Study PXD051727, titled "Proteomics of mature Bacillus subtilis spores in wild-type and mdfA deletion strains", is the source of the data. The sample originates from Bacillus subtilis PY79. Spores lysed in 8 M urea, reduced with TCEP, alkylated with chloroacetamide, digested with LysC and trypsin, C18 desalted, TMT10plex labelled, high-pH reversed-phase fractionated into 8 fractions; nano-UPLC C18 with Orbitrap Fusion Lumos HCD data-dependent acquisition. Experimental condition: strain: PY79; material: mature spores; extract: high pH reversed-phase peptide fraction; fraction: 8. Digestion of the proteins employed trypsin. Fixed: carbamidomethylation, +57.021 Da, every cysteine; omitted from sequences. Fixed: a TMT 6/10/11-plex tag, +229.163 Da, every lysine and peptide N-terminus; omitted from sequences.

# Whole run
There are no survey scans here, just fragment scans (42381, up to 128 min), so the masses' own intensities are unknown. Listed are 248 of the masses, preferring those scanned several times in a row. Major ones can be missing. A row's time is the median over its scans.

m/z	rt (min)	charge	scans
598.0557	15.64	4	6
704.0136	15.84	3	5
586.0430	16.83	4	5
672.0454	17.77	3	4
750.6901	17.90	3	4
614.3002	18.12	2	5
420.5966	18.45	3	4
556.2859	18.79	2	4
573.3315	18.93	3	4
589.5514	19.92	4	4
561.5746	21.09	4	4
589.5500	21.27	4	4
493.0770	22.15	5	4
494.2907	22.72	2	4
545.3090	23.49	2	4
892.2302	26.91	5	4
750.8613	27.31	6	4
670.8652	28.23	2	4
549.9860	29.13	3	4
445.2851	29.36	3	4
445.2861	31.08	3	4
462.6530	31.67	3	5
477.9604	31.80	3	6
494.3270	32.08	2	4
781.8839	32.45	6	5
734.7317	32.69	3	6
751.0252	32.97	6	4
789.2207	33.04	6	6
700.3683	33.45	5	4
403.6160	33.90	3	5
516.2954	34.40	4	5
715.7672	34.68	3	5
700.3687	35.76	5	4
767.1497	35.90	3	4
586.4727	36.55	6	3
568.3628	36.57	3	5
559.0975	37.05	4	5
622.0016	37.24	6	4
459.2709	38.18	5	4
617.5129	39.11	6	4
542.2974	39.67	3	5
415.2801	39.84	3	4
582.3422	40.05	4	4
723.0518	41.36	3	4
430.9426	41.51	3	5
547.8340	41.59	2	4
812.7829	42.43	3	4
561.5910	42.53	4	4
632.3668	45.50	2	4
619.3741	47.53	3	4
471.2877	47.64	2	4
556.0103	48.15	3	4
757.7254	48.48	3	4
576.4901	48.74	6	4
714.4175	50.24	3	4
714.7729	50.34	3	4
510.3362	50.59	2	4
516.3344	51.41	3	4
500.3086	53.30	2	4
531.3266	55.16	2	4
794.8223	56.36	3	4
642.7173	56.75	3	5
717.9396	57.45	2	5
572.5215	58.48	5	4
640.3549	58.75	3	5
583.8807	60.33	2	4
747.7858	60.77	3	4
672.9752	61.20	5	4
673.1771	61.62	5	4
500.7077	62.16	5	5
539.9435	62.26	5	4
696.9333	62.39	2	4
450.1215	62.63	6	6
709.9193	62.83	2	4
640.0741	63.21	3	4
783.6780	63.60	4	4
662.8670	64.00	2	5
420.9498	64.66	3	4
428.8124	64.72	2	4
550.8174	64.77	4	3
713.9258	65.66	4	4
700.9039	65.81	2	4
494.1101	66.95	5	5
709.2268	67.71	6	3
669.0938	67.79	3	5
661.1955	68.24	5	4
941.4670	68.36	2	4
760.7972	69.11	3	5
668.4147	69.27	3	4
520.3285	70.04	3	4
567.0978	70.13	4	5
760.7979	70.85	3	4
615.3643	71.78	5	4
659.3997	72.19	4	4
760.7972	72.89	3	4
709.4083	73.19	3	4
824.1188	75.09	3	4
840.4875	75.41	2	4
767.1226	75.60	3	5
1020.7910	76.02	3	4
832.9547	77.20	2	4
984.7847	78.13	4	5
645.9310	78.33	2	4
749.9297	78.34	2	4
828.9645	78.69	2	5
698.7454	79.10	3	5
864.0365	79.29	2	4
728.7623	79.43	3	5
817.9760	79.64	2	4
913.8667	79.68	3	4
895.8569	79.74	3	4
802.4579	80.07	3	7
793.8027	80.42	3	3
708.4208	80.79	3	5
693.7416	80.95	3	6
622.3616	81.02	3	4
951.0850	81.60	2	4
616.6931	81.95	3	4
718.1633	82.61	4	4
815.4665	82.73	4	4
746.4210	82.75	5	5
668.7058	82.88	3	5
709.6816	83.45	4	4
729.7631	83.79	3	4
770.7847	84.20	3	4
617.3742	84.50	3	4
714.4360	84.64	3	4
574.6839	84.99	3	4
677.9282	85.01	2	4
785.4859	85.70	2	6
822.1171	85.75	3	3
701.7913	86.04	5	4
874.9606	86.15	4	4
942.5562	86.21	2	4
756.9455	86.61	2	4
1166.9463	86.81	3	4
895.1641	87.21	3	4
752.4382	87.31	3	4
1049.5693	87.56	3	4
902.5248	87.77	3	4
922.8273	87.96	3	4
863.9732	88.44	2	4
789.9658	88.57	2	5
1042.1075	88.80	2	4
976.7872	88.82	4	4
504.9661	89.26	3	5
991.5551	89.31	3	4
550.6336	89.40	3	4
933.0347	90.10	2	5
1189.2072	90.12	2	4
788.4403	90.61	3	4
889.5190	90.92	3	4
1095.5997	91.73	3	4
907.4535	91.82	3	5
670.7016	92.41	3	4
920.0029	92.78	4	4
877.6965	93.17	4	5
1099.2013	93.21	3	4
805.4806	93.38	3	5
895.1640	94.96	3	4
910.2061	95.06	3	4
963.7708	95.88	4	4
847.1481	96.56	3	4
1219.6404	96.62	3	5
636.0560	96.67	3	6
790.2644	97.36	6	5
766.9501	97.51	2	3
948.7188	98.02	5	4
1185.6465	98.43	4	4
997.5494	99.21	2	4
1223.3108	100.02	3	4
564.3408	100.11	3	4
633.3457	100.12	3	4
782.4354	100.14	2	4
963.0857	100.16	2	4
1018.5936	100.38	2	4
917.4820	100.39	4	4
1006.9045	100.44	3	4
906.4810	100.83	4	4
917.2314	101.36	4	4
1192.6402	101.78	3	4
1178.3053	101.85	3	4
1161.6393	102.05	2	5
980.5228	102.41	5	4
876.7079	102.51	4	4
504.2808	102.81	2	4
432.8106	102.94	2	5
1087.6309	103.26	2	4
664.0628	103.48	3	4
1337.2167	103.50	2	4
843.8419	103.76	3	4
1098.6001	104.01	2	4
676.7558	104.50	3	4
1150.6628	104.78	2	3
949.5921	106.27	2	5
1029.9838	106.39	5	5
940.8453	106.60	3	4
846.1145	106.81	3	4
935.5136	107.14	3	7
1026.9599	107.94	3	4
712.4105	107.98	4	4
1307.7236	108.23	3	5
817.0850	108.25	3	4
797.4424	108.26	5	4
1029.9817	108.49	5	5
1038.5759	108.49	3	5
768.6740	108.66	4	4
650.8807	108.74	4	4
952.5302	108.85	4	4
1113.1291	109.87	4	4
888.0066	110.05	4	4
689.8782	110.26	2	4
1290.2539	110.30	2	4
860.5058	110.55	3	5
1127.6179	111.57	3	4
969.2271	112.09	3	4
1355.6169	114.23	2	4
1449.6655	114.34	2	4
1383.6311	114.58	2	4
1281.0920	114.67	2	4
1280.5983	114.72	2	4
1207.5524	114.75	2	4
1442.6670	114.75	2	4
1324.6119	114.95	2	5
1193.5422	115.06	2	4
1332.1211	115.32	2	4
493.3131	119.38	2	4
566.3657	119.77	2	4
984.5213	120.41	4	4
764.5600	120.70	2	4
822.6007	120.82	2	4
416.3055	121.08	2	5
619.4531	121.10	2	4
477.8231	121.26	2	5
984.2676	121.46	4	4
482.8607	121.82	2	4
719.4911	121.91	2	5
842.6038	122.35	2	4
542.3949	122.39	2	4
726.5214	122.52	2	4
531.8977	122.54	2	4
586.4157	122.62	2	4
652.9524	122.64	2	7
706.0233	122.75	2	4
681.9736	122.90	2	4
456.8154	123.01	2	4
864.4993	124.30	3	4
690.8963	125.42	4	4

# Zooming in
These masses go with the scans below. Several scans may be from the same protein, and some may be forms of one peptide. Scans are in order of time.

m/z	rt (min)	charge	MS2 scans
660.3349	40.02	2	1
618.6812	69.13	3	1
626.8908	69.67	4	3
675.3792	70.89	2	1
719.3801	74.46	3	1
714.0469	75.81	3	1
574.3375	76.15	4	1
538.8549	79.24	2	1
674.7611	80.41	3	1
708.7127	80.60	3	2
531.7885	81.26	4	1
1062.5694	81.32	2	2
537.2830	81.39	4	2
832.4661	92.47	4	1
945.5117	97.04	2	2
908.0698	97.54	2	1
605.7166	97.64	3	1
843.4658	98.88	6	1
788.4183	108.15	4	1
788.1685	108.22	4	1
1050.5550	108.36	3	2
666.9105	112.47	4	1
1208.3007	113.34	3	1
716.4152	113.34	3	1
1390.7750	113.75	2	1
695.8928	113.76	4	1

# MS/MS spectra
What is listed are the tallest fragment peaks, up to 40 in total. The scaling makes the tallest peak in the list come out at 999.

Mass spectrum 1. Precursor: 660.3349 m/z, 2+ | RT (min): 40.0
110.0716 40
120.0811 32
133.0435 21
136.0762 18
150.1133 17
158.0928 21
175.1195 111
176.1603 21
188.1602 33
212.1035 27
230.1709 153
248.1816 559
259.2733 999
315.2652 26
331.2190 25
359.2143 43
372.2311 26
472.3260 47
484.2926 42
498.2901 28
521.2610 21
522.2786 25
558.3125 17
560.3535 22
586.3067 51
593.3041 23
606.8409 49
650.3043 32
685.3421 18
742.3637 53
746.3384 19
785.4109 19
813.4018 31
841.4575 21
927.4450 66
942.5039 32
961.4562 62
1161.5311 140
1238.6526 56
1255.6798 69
Fragment assignments:
ion	m/z
imm. F	120.0811
imm. Y	136.0762
y1-NH3	158.0928
y1	175.1195
cleaved tag	230.1709
a1	331.2190
b1	359.2143
b2	522.2786
b3	685.3421
b4	742.3637
a5	785.4109
b5	813.4018
b6	927.4450
y8	961.4562
Assignment: EYYGANFAR
Chance of being right: 99%
Protein: Uncharacterized FAD-linked oxidoreductase YvdP (yvdP, O06997)

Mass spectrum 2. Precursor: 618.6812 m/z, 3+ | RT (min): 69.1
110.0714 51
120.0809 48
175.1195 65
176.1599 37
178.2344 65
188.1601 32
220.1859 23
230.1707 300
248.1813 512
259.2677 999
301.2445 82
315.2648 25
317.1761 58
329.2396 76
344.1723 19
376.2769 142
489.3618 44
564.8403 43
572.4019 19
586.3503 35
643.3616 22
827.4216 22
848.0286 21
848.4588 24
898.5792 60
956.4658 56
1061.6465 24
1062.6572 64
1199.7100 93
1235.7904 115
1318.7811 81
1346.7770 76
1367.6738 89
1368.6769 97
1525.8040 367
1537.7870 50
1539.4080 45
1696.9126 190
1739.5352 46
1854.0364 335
Fragment assignments:
ion	m/z
imm. F	120.0809
y1	175.1195
cleaved tag	230.1707
a1	301.2445
b1	329.2396
y2-NH3	344.1723
b6 2+	564.8403
y6	827.4216
b4	898.5792
y7	956.4658
b7	1199.7100
a8	1318.7811
b8	1346.7770
y10	1525.8040
precursor	1854.0364
Assignment: VPKDETAFFWR
Chance of being right: 99%
Protein: Uncharacterized FAD-linked oxidoreductase YvdP (yvdP, O06997)

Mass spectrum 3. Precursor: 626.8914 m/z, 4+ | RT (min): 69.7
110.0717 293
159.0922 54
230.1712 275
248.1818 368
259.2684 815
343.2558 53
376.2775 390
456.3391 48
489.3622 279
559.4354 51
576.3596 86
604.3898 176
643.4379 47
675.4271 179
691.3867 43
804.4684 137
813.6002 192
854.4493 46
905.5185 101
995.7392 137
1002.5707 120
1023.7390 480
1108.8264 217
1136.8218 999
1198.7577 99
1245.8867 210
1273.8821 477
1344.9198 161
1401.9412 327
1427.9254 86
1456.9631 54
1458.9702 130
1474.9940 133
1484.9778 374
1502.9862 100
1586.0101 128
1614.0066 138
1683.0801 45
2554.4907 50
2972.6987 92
Fragment assignments:
ion	m/z
imm. H	110.0717
cleaved tag	230.1712
b1	343.2558
y1	376.2775
b2	456.3391
y2	489.3622
y3	604.3898
y4	675.4271
y5	804.4684
b3	813.6002
y6	905.5185
a5	995.7392
y7	1002.5707
b5	1023.7390
a6	1108.8264
b6	1136.8218
a7	1245.8867
b7	1273.8821
b8	1344.9198
b9	1401.9412
a10	1474.9940
b10-H2O	1484.9778
b10	1502.9862
b12-H2O	1683.0801
Assignment: LLKPLLHAGTPTEADIK
Chance of being right: 99%
Protein: Uncharacterized FAD-linked oxidoreductase YvdP (yvdP, O06997)

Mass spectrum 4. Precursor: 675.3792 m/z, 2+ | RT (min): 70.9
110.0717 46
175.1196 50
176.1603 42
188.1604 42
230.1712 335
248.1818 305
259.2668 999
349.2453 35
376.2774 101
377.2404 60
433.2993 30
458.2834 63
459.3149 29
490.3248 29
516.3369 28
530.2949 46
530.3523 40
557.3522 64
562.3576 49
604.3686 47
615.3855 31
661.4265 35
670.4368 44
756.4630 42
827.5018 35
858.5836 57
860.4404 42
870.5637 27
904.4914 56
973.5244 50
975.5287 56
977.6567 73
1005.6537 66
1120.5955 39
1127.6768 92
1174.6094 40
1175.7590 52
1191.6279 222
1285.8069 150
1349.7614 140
Fragment assignments:
ion	m/z
y1	175.1196
cleaved tag	230.1712
a1	349.2453
b1	377.2404
b2	490.3248
b3	604.3686
y8	860.4404
b6	904.4914
y9	973.5244
b7	975.5287
precursor	1349.7614
Assignment: FINWGGAISR
Chance of being right: 90%
Protein: Uncharacterized FAD-linked oxidoreductase YvdP (yvdP, O06997)

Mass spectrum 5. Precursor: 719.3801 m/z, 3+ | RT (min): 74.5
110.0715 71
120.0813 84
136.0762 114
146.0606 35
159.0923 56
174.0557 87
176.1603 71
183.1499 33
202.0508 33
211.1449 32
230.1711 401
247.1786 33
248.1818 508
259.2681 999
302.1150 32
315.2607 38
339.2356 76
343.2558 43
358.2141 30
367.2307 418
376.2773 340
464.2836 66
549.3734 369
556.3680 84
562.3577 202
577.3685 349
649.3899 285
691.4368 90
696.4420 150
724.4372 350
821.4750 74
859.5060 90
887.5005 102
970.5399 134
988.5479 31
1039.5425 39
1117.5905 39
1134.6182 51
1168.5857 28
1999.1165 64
Fragment assignments:
ion	m/z
imm. H	110.0715
imm. F	120.0813
imm. Y	136.0762
imm. W	159.0923
int PL-CO	183.1499
int PL	211.1449
cleaved tag	230.1711
a1	339.2356
int PLF	358.2141
b1	367.2307
y1	376.2773
b2	464.2836
a3	549.3734
y2	562.3577
b3	577.3685
y3	649.3899
a4	696.4420
b4	724.4372
y5	821.4750
a5	859.5060
b5	887.5005
b6-H2O	970.5399
b6	988.5479
y6	1039.5425
b7	1117.5905
y7	1168.5857
Assignment: HPLFYTEW(+31.99)TASWK
Chance of being right: 90%
Protein: Uncharacterized FAD-linked oxidoreductase YvdP (yvdP, O06997)

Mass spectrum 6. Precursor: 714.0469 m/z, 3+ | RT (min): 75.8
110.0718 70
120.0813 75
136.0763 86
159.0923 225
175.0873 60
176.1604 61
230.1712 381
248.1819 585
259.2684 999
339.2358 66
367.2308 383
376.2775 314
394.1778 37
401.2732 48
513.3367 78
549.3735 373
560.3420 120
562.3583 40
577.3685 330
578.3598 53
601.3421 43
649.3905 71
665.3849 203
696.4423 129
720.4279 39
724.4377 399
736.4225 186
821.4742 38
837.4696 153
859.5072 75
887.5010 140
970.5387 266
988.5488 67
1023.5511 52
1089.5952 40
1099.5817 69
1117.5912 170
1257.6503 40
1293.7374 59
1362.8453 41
Relative to scan 5, the neutral mass is about 16.00 Da lighter. The peaks in common include scan 5's b1, b3, b4, b5, b6, b7 and y1. Shifted by that mass: that scan's y6 to 1023.5511.
Fragment assignments:
ion	m/z
imm. H	110.0718
imm. F	120.0813
imm. Y	136.0763
imm. W	159.0923
cleaved tag	230.1712
a1	339.2358
b1	367.2308
y1	376.2775
a3	549.3735
y2-H2O	560.3420
b3	577.3685
y3	665.3849
a4	696.4423
b4	724.4377
y4	736.4225
y5	837.4696
a5	859.5072
b5	887.5010
b6-H2O	970.5387
b6	988.5488
y6	1023.5511
a7	1089.5952
b7-H2O	1099.5817
b7	1117.5912
Assignment: HPLFYTEWTASW(+15.99)K
Chance of being right: 60%
Also possible: HPLFYTEW(+15.99)TASWK [10%]
Localization is not certain.
Protein: Uncharacterized FAD-linked oxidoreductase YvdP (yvdP, O06997), if the peptide is right

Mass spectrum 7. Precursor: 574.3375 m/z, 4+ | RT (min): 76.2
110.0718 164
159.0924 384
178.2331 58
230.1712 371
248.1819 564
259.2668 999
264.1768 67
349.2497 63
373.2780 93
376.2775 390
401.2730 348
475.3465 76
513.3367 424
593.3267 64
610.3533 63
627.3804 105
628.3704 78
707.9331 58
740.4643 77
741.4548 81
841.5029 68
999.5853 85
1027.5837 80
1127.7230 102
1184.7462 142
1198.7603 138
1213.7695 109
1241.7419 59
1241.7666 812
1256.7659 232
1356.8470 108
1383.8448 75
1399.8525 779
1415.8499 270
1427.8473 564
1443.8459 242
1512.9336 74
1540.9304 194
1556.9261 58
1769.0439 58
Fragment assignments: none
Assignment: unknown

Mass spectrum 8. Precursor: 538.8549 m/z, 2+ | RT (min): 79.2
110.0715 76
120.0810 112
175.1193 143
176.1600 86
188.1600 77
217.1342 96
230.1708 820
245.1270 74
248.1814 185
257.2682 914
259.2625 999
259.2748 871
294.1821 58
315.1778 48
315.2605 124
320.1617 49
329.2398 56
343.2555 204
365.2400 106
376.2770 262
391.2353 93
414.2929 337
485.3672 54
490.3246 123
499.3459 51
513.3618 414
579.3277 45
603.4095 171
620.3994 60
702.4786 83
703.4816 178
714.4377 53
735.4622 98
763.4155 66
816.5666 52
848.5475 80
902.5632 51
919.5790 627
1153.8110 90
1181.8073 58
Fragment assignments:
ion	m/z
imm. F	120.0810
y1	175.1193
cleaved tag	230.1708
y2-NH3	245.1270
a1	315.2605
b1	343.2555
b2	490.3246
b3	603.4095
b4	702.4786
Assignment: LFIVLSR
Chance of being right: 90%
Protein: HTH-type transcriptional regulator MhqR (mhqR, O31672)

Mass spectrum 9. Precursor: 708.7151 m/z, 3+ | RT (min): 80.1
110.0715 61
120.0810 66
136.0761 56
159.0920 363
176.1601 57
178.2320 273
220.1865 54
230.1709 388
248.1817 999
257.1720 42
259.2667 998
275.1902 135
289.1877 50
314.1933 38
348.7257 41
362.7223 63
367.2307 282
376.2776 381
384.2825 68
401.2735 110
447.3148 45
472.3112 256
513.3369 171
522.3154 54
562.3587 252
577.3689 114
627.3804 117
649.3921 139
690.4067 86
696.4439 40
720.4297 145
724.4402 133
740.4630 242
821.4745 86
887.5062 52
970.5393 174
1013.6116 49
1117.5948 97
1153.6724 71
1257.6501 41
Against scan 5, the neutral mass is about 31.99 Da lighter. The peaks in common include that scan's b3, b4, b5, b7, y1, y2, y3 and y5.
Fragment assignments:
ion	m/z
imm. H	110.0715
imm. F	120.0810
imm. Y	136.0761
imm. W	159.0920
cleaved tag	230.1709
b3 2+	289.1877
b4 2+	362.7223
b1	367.2307
y1	376.2776
y2	562.3587
b3	577.3689
y3	649.3921
a4	696.4439
y4	720.4297
b4	724.4402
y5	821.4745
b5	887.5062
b6-H2O	970.5393
b7	1117.5948
Assignment: HPLFYTEWTASWK
Chance of being right: 99%
Protein: Uncharacterized FAD-linked oxidoreductase YvdP (yvdP, O06997)

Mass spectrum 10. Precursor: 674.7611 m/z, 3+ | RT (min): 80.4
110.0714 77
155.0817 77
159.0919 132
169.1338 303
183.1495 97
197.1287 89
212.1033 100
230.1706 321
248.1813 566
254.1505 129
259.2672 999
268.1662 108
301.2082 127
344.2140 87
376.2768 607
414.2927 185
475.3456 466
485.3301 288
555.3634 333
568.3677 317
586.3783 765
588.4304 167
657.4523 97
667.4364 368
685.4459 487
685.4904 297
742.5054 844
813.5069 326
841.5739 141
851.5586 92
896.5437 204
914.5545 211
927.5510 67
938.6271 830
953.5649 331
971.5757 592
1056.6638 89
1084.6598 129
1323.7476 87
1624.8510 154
Fragment assignments:
ion	m/z
int GP	155.0817
int PV-CO	169.1338
int PV	197.1287
cleaved tag	230.1706
int PVG	254.1505
int GIP	268.1662
b1	301.2082
y1	376.2768
b2	414.2927
y2	475.3456
b3	485.3301
b4-H2O	568.3677
b4	586.3783
y3	588.4304
a5	657.4523
b5-H2O	667.4364
b5	685.4459
y5	742.5054
b6	813.5069
y6	841.5739
b7-H2O	896.5437
b7	914.5545
y7	938.6271
b8-H2O	953.5649
b8	971.5757
a9	1056.6638
b9	1084.6598
Assignment: AIATVQTGIPVGPLVK
Chance of being right: 99%
Protein: Uncharacterized FAD-linked oxidoreductase YvdP (yvdP, O06997)

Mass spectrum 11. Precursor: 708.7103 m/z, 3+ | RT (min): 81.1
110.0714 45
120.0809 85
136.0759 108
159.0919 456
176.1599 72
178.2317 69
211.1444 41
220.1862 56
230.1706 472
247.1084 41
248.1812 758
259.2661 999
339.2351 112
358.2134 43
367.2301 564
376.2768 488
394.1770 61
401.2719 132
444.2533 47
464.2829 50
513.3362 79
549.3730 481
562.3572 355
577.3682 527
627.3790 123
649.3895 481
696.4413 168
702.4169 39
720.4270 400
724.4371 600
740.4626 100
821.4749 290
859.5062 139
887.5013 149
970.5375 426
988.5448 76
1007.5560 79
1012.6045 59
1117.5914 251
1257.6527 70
The same precursor as scan 9. The peaks in common include that scan's b4, b5, b7, y1, y2, y3, y4 and y5.
Fragment assignments:
ion	m/z
imm. H	110.0714
imm. F	120.0809
imm. Y	136.0759
imm. W	159.0919
int PL	211.1444
cleaved tag	230.1706
a1	339.2351
int PLF	358.2134
b1	367.2301
y1	376.2768
b5 2+	444.2533
b2	464.2829
a3	549.3730
y2	562.3572
b3	577.3682
y3	649.3895
a4	696.4413
y4-H2O	702.4169
y4	720.4270
b4	724.4371
y5	821.4749
a5	859.5062
b5	887.5013
b6-H2O	970.5375
b6	988.5448
y6	1007.5560
b7	1117.5914
Assignment: HPLFYTEWTASWK
Chance of being right: 90%
Protein: Uncharacterized FAD-linked oxidoreductase YvdP (yvdP, O06997)

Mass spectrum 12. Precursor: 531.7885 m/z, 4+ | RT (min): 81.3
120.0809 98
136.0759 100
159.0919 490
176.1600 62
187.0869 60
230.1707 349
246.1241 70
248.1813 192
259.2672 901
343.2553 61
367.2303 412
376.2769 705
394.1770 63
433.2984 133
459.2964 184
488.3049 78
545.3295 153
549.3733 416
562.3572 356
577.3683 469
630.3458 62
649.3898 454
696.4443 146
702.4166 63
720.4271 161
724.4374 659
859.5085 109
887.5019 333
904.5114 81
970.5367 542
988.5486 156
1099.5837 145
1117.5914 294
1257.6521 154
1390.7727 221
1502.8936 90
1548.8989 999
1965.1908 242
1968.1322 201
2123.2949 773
The same neutral mass as scan 9, at another charge. The peaks in common include scan 9's b3, b4, b5, b7, y1, y2, y3 and y4.
Fragment assignments:
ion	m/z
imm. F	120.0809
imm. Y	136.0759
imm. W	159.0919
cleaved tag	230.1707
b1	367.2303
y1	376.2769
y2-NH3	545.3295
a3	549.3733
y2	562.3572
b3	577.3683
y3	649.3898
a4	696.4443
y4-H2O	702.4166
y4	720.4271
b4	724.4374
a5	859.5085
b5	887.5019
b6-H2O	970.5367
b6	988.5486
b7-H2O	1099.5837
b7	1117.5914
Assignment: HPLFYTEWTASWK
Chance of being right: 99%
Protein: Uncharacterized FAD-linked oxidoreductase YvdP (yvdP, O06997)

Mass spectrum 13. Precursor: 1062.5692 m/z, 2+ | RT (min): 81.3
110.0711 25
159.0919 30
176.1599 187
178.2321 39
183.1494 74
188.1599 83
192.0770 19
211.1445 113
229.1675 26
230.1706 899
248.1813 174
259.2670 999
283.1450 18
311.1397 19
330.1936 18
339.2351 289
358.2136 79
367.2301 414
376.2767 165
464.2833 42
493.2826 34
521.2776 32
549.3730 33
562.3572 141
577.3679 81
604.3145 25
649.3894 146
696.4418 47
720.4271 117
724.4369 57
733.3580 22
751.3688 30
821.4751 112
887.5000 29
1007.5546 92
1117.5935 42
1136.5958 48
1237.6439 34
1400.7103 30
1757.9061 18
The same neutral mass as scan 9, in a different charge state. The peaks in common include that scan's b4, b5, b7, y1, y2, y3, y4 and y5.
Fragment assignments:
ion	m/z
imm. H	110.0711
imm. W	159.0919
cleaved tag	230.1706
a1	339.2351
int PLF	358.2136
b1	367.2301
y1	376.2767
b2	464.2833
int PLFY	521.2776
a3	549.3730
y2	562.3572
b3	577.3679
y3	649.3894
a4	696.4418
y4	720.4271
b4	724.4369
int PLFYTE	751.3688
y5	821.4751
b5	887.5000
y6	1007.5546
b7	1117.5935
y7	1136.5958
y8	1237.6439
y9	1400.7103
y12	1757.9061
Assignment: HPLFYTEWTASWK
Chance of being right: 99%
Protein: Uncharacterized FAD-linked oxidoreductase YvdP (yvdP, O06997)

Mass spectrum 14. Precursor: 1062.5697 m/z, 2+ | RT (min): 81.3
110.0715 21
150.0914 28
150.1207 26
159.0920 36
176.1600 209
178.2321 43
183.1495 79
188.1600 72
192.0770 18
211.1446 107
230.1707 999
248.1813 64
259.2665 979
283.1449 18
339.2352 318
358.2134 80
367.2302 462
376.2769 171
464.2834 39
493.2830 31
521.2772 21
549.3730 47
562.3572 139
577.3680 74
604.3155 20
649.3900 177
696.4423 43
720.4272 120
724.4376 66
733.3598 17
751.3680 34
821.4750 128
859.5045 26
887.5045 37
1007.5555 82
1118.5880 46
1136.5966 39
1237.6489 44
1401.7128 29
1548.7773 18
The same neutral mass as scan 12, in a different charge state and at about the same time. Shared peaks include scan 12's b1, b3, b4, b5, y1, y2, y3 and y4.
Fragment assignments:
ion	m/z
imm. H	110.0715
imm. W	159.0920
int PL-CO	183.1495
int PL	211.1446
cleaved tag	230.1707
a1	339.2352
int PLF	358.2134
b1	367.2302
y1	376.2769
b2	464.2834
int PLFY	521.2772
a3	549.3730
y2	562.3572
b3	577.3680
y3	649.3900
a4	696.4423
y4	720.4272
b4	724.4376
int PLFYTE	751.3680
y5	821.4750
a5	859.5045
b5	887.5045
y6	1007.5555
y7-H2O	1118.5880
y7	1136.5966
y8	1237.6489
Assignment: HPLFYTEWTASWK
Chance of being right: 99%
Protein: Uncharacterized FAD-linked oxidoreductase YvdP (yvdP, O06997)

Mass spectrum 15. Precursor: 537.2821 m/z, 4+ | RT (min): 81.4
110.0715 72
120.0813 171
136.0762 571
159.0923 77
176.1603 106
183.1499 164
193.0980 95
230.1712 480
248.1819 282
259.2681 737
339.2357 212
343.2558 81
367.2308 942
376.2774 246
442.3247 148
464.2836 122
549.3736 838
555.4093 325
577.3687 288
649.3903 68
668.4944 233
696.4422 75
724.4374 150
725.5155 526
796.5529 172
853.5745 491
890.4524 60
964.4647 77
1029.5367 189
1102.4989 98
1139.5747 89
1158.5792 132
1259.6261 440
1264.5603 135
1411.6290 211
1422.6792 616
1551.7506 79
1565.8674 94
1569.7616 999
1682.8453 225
Relative to scan 12, the neutral mass is about 21.97 Da heavier. The peaks in common include that scan's b1, b3, b4, y1 and y3. Shifted by that mass: scan 12's b7 to 1139.5747.
Fragment assignments:
ion	m/z
imm. H	110.0715
imm. F	120.0813
imm. Y	136.0762
imm. W	159.0923
cleaved tag	230.1712
a1	339.2357
b1	367.2308
y1	376.2774
b2	464.2836
a3	549.3736
b3	577.3687
y3	649.3903
a4	696.4422
b4	724.4374
y12 2+	890.4524
b7	1139.5747
y7	1158.5792
y8	1259.6261
y10-H2O	1551.7506
y10	1569.7616
y11	1682.8453
Assignment: HPLFYTEWTASWK and a sodium ion in place of a proton (+21.982 Da), position not fixed by the fragments
Chance of being right: 90%
Protein: Uncharacterized FAD-linked oxidoreductase YvdP (yvdP, O06997)

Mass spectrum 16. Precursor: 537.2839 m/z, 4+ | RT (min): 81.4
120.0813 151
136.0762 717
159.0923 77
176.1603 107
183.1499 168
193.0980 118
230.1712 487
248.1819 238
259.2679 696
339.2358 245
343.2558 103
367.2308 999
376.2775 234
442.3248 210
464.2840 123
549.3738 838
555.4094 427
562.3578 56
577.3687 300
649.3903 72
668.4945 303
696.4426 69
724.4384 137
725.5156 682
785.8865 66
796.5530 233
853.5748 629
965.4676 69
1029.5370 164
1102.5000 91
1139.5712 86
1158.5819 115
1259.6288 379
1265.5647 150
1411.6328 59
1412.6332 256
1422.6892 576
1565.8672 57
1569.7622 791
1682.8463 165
Same precursor as scan 15 and at about the same time. Shared peaks include scan 15's b4, b7, y1, y3, y7, y8, y10 and y11.
Fragment assignments:
ion	m/z
imm. F	120.0813
imm. Y	136.0762
imm. W	159.0923
cleaved tag	230.1712
a1	339.2358
b1	367.2308
y1	376.2775
b2	464.2840
a3	549.3738
y2	562.3578
b3	577.3687
y3	649.3903
a4	696.4426
b4	724.4384
b7	1139.5712
y7	1158.5819
y8	1259.6288
y9	1422.6892
y10	1569.7622
y11	1682.8463
Assignment: HPLFYTEWTASWK with a sodium ion in place of a proton (+21.982 Da) (unlocalised)
Chance of being right: 90%
Protein: Uncharacterized FAD-linked oxidoreductase YvdP (yvdP, O06997)

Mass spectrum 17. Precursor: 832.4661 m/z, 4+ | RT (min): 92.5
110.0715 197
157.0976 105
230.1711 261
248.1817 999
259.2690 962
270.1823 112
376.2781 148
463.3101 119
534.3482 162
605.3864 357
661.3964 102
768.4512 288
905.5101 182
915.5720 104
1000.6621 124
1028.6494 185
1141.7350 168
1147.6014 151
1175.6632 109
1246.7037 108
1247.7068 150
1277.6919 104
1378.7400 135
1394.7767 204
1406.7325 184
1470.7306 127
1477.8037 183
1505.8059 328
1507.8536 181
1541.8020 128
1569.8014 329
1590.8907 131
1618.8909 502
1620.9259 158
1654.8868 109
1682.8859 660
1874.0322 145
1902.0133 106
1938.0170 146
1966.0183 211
Fragment assignments: none
Assignment: not identified
Part of the spectrum fits: GNVINM(+15.99)SSVHERIPWPLFVHYAASK/4 at m/z 832.45, with y1 376.2781, y2 463.3101, y3 534.3482, y4 605.3864, y6 905.5101, b9 1147.6014, b12 1569.8014, b13 1682.8859, b15 1966.0183

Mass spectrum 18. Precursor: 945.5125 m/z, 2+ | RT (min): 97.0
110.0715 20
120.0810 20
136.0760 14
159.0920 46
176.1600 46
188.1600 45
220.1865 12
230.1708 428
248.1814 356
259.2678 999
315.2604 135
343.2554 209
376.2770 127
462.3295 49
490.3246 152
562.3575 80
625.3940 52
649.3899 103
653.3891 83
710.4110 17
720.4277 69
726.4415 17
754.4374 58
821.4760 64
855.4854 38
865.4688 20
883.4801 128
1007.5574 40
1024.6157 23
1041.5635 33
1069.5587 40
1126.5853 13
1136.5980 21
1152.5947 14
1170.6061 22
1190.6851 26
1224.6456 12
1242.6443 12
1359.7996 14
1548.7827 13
Against scan 11, this peptide measures about 234.10 Da lighter. The peaks in common include scan 11's y1, y2, y3, y4, y5 and y6. Moved by the same mass: that scan's b5 to 653.3891 (b3 here), b6 to 754.4374 (b4 here), b7 to 883.4801 (b5 here).
Fragment assignments:
ion	m/z
imm. F	120.0810
imm. Y	136.0760
imm. W	159.0920
cleaved tag	230.1708
a1	315.2604
b1	343.2554
y1	376.2770
a2	462.3295
b2	490.3246
y2	562.3575
a3	625.3940
y3	649.3899
b3	653.3891
y4	720.4277
a4	726.4415
b4	754.4374
y5	821.4760
a5	855.4854
b5-H2O	865.4688
b5	883.4801
y6	1007.5574
a6	1041.5635
b6	1069.5587
y7	1136.5980
b7-H2O	1152.5947
b7	1170.6061
Assignment: LFYTEWTASWK
Chance of being right: 99%
Protein: Uncharacterized FAD-linked oxidoreductase YvdP (yvdP, O06997)

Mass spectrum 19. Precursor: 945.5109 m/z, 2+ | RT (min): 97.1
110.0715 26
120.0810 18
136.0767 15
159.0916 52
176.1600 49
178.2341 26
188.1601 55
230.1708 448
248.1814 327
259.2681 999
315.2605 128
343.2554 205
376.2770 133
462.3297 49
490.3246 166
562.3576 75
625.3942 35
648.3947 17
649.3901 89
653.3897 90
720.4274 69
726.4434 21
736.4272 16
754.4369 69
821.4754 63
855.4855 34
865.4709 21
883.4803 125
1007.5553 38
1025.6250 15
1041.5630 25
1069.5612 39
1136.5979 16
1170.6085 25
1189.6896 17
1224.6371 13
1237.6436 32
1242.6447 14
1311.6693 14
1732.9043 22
Same precursor as scan 18 and at about the same time. Recurring here: scan 18's b7, y1, y2, y3, y4, y5, y6 and y7.
Fragment assignments:
ion	m/z
imm. F	120.0810
imm. Y	136.0767
imm. W	159.0916
cleaved tag	230.1708
a1	315.2605
b1	343.2554
y1	376.2770
a2	462.3297
b2	490.3246
y2	562.3576
a3	625.3942
y3	649.3901
b3	653.3897
y4	720.4274
a4	726.4434
b4-H2O	736.4272
b4	754.4369
y5	821.4754
a5	855.4855
b5-H2O	865.4709
b5	883.4803
y6	1007.5553
a6	1041.5630
b6	1069.5612
y7	1136.5979
b7	1170.6085
y8	1237.6436
Assignment: LFYTEWTASWK
Chance of being right: 99%
Protein: Uncharacterized FAD-linked oxidoreductase YvdP (yvdP, O06997)

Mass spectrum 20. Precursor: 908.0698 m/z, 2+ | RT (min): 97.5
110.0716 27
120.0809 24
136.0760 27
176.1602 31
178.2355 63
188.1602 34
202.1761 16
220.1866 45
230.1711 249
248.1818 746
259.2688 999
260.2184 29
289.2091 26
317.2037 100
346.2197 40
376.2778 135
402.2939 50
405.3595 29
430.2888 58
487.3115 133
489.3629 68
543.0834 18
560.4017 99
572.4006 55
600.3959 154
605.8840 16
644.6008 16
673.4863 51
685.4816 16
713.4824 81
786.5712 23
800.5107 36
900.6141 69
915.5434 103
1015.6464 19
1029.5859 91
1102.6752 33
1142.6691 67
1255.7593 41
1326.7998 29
Fragment assignments:
ion	m/z
cleaved tag	230.1711
a1	289.2091
b1	317.2037
y1	376.2778
a2	402.2939
b2	430.2888
b3	487.3115
y2	489.3629
y3	560.4017
a4	572.4006
b4	600.3959
y4	673.4863
a5	685.4816
b5	713.4824
y5	786.5712
b6	800.5107
y6	900.6141
b7	915.5434
y7	1015.6464
b8	1029.5859
y8	1102.6752
b9	1142.6691
b10	1255.7593
b11	1326.7998
Assignment: SIGLISDNLLALK
Chance of being right: 99%
Protein: Uncharacterized FAD-linked oxidoreductase YvdP (yvdP, O06997)

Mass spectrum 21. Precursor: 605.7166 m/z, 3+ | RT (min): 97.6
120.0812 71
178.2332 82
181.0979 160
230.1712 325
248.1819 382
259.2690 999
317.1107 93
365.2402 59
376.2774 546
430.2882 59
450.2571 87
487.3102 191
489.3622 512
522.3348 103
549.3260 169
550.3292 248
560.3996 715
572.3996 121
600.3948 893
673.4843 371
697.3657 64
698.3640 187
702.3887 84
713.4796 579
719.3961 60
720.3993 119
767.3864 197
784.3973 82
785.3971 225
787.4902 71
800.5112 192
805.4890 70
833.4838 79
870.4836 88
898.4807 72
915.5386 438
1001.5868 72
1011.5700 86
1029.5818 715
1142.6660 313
Same neutral mass as scan 20, at another charge and at about the same time. Shared peaks include that scan's b6, b7, b8, b9, y1, y2, y3 and y4.
Fragment assignments:
ion	m/z
cleaved tag	230.1712
int SDN	317.1107
y1	376.2774
b2	430.2882
b3	487.3102
y2	489.3622
y3	560.3996
a4	572.3996
b4	600.3948
y4	673.4843
b5	713.4796
b6	800.5112
b7	915.5386
a8	1001.5868
b8-H2O	1011.5700
b8	1029.5818
b9	1142.6660
Assignment: SIGLISDNLLALK
Chance of being right: 99%
Protein: Uncharacterized FAD-linked oxidoreductase YvdP (yvdP, O06997)

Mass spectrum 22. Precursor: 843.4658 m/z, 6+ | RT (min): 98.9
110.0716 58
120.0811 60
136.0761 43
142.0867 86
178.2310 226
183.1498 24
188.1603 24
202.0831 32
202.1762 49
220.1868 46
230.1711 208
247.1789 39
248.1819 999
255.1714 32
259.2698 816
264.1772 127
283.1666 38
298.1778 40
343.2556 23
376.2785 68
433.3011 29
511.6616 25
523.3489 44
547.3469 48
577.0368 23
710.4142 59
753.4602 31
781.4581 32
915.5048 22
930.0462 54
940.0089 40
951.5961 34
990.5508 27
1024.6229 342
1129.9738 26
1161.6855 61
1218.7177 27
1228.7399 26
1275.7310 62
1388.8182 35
Fragment assignments: none
Assignment: unknown

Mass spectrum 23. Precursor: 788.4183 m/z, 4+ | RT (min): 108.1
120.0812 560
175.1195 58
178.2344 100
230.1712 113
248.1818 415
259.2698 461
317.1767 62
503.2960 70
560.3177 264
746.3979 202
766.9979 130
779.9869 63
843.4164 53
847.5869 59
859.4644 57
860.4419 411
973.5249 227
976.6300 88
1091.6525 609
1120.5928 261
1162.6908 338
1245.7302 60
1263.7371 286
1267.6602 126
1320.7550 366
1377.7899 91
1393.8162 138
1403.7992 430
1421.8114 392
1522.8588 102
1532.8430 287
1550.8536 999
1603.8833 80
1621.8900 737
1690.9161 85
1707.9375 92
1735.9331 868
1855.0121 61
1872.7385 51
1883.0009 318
Fragment assignments:
ion	m/z
imm. F	120.0812
y1	175.1195
cleaved tag	230.1712
y5	503.2960
y6	560.3177
y7	746.3979
y8-NH3	843.4164
b3	847.5869
b12-H2O 2+	859.4644
y8	860.4419
y9	973.5249
b4	976.6300
b5	1091.6525
y10	1120.5928
b6	1162.6908
b7-H2O	1245.7302
b7	1263.7371
y11	1267.6602
b8	1320.7550
a9	1393.8162
b9-H2O	1403.7992
b9	1421.8114
a10	1522.8588
b10-H2O	1532.8430
b10	1550.8536
b11-H2O	1603.8833
b11	1621.8900
a12	1707.9375
b12	1735.9331
a13	1855.0121
b13	1883.0009
Assignment: KFLEDATGTEANFFFINWGGAISR isolated at M+1
Chance of being right: 99%
Protein: Uncharacterized FAD-linked oxidoreductase YvdP (yvdP, O06997)

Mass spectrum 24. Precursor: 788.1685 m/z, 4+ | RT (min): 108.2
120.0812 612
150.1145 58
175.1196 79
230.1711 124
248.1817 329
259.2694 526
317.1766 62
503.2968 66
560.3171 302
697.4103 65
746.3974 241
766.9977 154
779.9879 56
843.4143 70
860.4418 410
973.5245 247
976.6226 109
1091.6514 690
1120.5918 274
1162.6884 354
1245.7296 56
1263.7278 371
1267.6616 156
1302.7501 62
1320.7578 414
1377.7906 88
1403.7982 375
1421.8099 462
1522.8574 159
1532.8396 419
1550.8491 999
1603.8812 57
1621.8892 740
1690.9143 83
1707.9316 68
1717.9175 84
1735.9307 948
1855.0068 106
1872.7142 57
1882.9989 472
Compared with scan 4, this peptide measures about 1799.90 Da heavier. The peaks in common include that scan's y1, y8 and y9.
Fragment assignments:
ion	m/z
imm. F	120.0812
y1	175.1196
cleaved tag	230.1711
y5	503.2968
y6	560.3171
y7	746.3974
y8-NH3	843.4143
y8	860.4418
y9	973.5245
b4	976.6226
b5	1091.6514
y10	1120.5918
b6	1162.6884
b7-H2O	1245.7296
b7	1263.7278
y11	1267.6616
b8-H2O	1302.7501
b8	1320.7578
b9-H2O	1403.7982
b9	1421.8099
a10	1522.8574
b10-H2O	1532.8396
b10	1550.8491
b11-H2O	1603.8812
b11	1621.8892
a12	1707.9316
b12-H2O	1717.9175
b12	1735.9307
a13	1855.0068
b13	1882.9989
Assignment: KFLEDATGTEANFFFINWGGAISR
Chance of being right: 99%
Protein: Uncharacterized FAD-linked oxidoreductase YvdP (yvdP, O06997)

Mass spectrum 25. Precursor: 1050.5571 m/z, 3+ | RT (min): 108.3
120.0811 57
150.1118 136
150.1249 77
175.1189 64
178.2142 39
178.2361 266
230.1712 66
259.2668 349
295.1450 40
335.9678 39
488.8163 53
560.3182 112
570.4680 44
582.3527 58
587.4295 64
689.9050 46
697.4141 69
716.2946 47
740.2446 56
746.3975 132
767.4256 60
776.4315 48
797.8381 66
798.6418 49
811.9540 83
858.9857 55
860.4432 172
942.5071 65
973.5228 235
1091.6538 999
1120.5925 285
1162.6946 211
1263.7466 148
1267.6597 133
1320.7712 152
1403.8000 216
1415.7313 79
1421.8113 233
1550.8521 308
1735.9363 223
The same neutral mass as scan 24, in a different charge state and at about the same time. The peaks in common include scan 24's b12, y1, y6, y7, y8, y9, y10 and y11.
Fragment assignments:
ion	m/z
imm. F	120.0811
y1	175.1189
cleaved tag	230.1712
int FF	295.1450
b4 2+	488.8163
y6	560.3182
b1	587.4295
y7	746.3975
b10-NH3 2+	767.4256
y8	860.4432
y9	973.5228
b5	1091.6538
y10	1120.5925
b6	1162.6946
b7	1263.7466
y11	1267.6597
b8	1320.7712
b9-H2O	1403.8000
b9	1421.8113
b10	1550.8521
b12	1735.9363
Assignment: KFLEDATGTEANFFFINWGGAISR
Chance of being right: 99%
Protein: Uncharacterized FAD-linked oxidoreductase YvdP (yvdP, O06997)

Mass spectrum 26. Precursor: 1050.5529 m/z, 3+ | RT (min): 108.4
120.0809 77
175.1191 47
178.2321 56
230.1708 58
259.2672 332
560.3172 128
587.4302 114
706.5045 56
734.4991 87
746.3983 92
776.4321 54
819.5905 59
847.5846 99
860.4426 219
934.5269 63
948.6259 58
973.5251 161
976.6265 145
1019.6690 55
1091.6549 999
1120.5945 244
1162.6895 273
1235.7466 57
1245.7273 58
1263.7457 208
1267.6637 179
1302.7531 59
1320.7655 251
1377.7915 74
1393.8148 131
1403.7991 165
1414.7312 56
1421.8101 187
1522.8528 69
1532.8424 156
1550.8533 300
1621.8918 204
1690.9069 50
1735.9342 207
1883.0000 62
The same neutral mass as scan 24, in a different charge state and at about the same time. Shared peaks include that scan's b13, y1, y6, y7, y8, y9, y10 and y11.
Fragment assignments:
ion	m/z
imm. F	120.0809
y1	175.1191
cleaved tag	230.1708
y6	560.3172
b1	587.4302
a2	706.5045
b2	734.4991
y7	746.3983
a3	819.5905
b3	847.5846
y8	860.4426
a4	948.6259
y9	973.5251
b4	976.6265
b5	1091.6549
y10	1120.5945
b6	1162.6895
a7	1235.7466
b7-H2O	1245.7273
b7	1263.7457
y11	1267.6637
b8-H2O	1302.7531
b8	1320.7655
a9	1393.8148
b9-H2O	1403.7991
y12	1414.7312
b9	1421.8101
a10	1522.8528
b10-H2O	1532.8424
b10	1550.8533
b11	1621.8918
b12	1735.9342
b13	1883.0000
Assignment: KFLEDATGTEANFFFINWGGAISR
Chance of being right: 99%
Protein: Uncharacterized FAD-linked oxidoreductase YvdP (yvdP, O06997)

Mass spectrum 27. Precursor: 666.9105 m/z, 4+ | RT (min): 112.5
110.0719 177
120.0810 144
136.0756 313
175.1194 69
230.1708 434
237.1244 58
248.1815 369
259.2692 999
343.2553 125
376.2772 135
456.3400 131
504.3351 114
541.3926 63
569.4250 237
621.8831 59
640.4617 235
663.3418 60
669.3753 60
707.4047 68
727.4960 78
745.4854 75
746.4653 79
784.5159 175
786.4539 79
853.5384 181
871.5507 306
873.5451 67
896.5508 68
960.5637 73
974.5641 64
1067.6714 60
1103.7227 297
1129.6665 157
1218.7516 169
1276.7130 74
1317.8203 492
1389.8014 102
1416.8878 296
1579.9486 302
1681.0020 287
Fragment assignments:
ion	m/z
imm. Y	136.0756
cleaved tag	230.1708
b1	343.2553
y1	376.2772
b2	456.3400
y2	504.3351
b3	569.4250
b4	640.4617
b5	727.4960
y4	746.4653
b6	784.5159
b7-H2O	853.5384
b7	871.5507
y13-H2O 2+	960.5637
b9-H2O	1067.6714
y5	1103.7227
y6	1218.7516
y7	1317.8203
y8	1416.8878
y9	1579.9486
y10	1681.0020
Assignment: ILLASGSITYVVDKLEQK
Chance of being right: 99%
Protein: HTH-type transcriptional regulator MhqR (mhqR, O31672)
Likely co-fragmented peptide: VVIFGAGTAGIGIAEQLR/3 at m/z 667.73, with y1 175.1194, b3 541.3926, b5 745.4854, y7 786.4539, b7 873.5451

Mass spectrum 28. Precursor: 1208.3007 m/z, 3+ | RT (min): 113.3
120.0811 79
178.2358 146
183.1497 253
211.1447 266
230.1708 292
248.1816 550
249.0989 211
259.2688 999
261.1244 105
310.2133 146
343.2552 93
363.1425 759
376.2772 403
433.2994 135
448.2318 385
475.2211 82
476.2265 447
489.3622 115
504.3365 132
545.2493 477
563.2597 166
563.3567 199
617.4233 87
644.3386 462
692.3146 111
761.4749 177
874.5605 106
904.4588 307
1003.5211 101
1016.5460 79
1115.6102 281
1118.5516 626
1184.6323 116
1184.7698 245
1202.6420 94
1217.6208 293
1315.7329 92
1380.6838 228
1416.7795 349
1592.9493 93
Fragment assignments:
ion	m/z
imm. F	120.0811
cleaved tag	230.1708
int PLV	310.2133
y1	376.2772
int PYVD	475.2211
y2	489.3622
b3	644.3386
y5	761.4749
b5	904.4588
b6	1003.5211
b7	1118.5516
y19 2+	1202.6420
b8	1217.6208
b9	1380.6838
Assignment: NWNPYVDVYPLVFVFAQNSYDVSNAIK isolated at M+2
Chance of being right: 85%
Protein: Uncharacterized FAD-linked oxidoreductase YvdP (yvdP, O06997)

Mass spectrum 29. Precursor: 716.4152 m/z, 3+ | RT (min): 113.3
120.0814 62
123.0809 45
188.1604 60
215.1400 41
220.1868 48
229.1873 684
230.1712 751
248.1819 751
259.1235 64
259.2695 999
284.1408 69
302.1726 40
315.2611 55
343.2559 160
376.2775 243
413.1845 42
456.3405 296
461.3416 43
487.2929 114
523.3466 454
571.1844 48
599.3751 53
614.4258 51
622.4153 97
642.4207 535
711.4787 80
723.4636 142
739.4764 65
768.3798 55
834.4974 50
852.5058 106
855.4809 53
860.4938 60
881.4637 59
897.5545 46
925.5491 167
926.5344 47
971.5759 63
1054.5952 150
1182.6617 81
Fragment assignments:
ion	m/z
imm. F	120.0814
cleaved tag	230.1712
a1	315.2611
b1	343.2559
y1	376.2775
int PWE	413.1845
b2	456.3405
y2	523.3466
a3	614.4258
y3	622.4153
b3	642.4207
a4	711.4787
y4	723.4636
b4	739.4764
y5-H2O	834.4974
y5	852.5058
a5	897.5545
b5	925.5491
b6	1054.5952
b7	1182.6617
Assignment: IIWPWEQLETVFK
Chance of being right: 99%
Protein: Uncharacterized FAD-linked oxidoreductase YvdP (yvdP, O06997)

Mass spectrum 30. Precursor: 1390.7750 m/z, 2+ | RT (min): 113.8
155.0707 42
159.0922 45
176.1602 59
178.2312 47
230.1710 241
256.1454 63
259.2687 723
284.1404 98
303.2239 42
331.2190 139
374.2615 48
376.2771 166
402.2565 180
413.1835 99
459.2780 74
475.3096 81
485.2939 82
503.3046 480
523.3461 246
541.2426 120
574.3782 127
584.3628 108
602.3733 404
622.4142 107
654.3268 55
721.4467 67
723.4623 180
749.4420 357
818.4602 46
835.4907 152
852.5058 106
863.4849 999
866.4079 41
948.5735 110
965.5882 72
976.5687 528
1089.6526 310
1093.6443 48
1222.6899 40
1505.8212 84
Against scan 29, the neutral mass is about 633.31 Da heavier. The peaks in common include that scan's y1, y2, y3, y4 and y5. Moved by the same mass: that scan's b1 to 976.5687 (b7 here), b2 to 1089.6526 (b8 here).
Fragment assignments:
ion	m/z
imm. W	159.0922
cleaved tag	230.1710
int WP-CO	256.1454
int WP	284.1404
a1	303.2239
b1	331.2190
a2	374.2615
y1	376.2771
b2	402.2565
int PWE	413.1835
a3	475.3096
b3-H2O	485.2939
b3	503.3046
y2	523.3461
int PWEQ	541.2426
a4	574.3782
b4-H2O	584.3628
b4	602.3733
y3	622.4142
int PWEQL	654.3268
a5	721.4467
y4	723.4623
b5	749.4420
a6	835.4907
y5	852.5058
b6	863.4849
a7	948.5735
y6	965.5882
b7	976.5687
b8	1089.6526
y7	1093.6443
y8	1222.6899
y10	1505.8212
Assignment: TATVFNIIWPWEQLETVFK
Chance of being right: 99%
Protein: Uncharacterized FAD-linked oxidoreductase YvdP (yvdP, O06997)

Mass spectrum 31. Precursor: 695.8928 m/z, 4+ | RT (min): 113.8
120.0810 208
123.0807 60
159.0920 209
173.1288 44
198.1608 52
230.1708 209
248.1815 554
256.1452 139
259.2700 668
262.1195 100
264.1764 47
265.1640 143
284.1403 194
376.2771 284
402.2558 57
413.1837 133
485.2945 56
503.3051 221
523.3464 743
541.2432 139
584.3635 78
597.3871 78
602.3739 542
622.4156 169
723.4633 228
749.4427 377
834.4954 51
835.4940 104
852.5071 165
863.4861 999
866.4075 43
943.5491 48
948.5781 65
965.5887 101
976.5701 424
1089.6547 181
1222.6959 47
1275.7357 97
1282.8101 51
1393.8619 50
Same neutral mass as scan 30, at another charge and at about the same time. Recurring here: that scan's b8, y1, y2, y3, y4, y5, y6 and y8.
Fragment assignments:
ion	m/z
imm. F	120.0810
imm. W	159.0920
cleaved tag	230.1708
int WP-CO	256.1452
int FN	262.1195
int WP	284.1403
y1	376.2771
b2	402.2558
int PWE	413.1837
b3-H2O	485.2945
b3	503.3051
y2	523.3464
int PWEQ	541.2432
b4-H2O	584.3635
b4	602.3739
y3	622.4156
y4	723.4633
b5	749.4427
y5-H2O	834.4954
a6	835.4940
y5	852.5071
b6	863.4861
a7	948.5781
y6	965.5887
b7	976.5701
b8	1089.6547
y8	1222.6959
b9	1275.7357
Assignment: TATVFNIIWPWEQLETVFK
Chance of being right: 99%
Protein: Uncharacterized FAD-linked oxidoreductase YvdP (yvdP, O06997)

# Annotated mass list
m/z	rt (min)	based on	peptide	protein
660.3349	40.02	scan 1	EYYGANFAR	yvdP
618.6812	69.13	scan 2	VPKDETAFFWR	yvdP
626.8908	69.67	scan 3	LLKPLLHAGTPTEADIK	yvdP
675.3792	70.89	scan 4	FINWGGAISR	yvdP
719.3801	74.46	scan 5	HPLFYTEW(+31.99)TASWK	yvdP
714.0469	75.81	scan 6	HPLFYTEWTASW(+15.99)K (uncertain)	yvdP, if the peptide is right
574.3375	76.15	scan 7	unassigned	-
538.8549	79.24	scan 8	LFIVLSR	mhqR
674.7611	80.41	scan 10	AIATVQTGIPVGPLVK	yvdP
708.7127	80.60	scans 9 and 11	HPLFYTEWTASWK	yvdP
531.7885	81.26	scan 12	HPLFYTEWTASWK	yvdP
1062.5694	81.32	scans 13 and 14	HPLFYTEWTASWK	yvdP
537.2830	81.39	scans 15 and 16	HPLFYTEWTASWK with a sodium ion in place of a proton (+21.982 Da); the site is not settled	yvdP
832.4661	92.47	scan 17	unassigned	-
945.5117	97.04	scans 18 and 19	LFYTEWTASWK	yvdP
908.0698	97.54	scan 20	SIGLISDNLLALK	yvdP
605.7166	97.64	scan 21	SIGLISDNLLALK	yvdP
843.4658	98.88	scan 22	unassigned	-
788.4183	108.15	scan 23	KFLEDATGTEANFFFINWGGAISR isolated at M+1	yvdP
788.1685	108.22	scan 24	KFLEDATGTEANFFFINWGGAISR	yvdP
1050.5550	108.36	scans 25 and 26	KFLEDATGTEANFFFINWGGAISR	yvdP
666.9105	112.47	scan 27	ILLASGSITYVVDKLEQK	mhqR
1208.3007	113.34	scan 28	NWNPYVDVYPLVFVFAQNSYDVSNAIK isolated at M+2	yvdP
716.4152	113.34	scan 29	IIWPWEQLETVFK	yvdP
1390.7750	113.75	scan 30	TATVFNIIWPWEQLETVFK	yvdP
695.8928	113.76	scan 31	TATVFNIIWPWEQLETVFK	yvdP

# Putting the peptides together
- Scans 1, 2, 3, 4, 5, 9, 10, 11, 12, 13, 14, 15, 16, 18, 19, 20, 21, 23, 24, 25, 26, 28, 29, 30 and 31: 12 peptides of Uncharacterized FAD-linked oxidoreductase YvdP (yvdP, O06997). These scans cover residues 24-50, 96-111, 145-157, 204-222, 265-281, 327-374 and 415-423 of its 447 residues. Scan 6 may belong here too.
- Scans 8 and 27: 2 peptides of HTH-type transcriptional regulator MhqR (mhqR, O31672). These scans cover residues 8-14 and 58-75 of its 145 residues.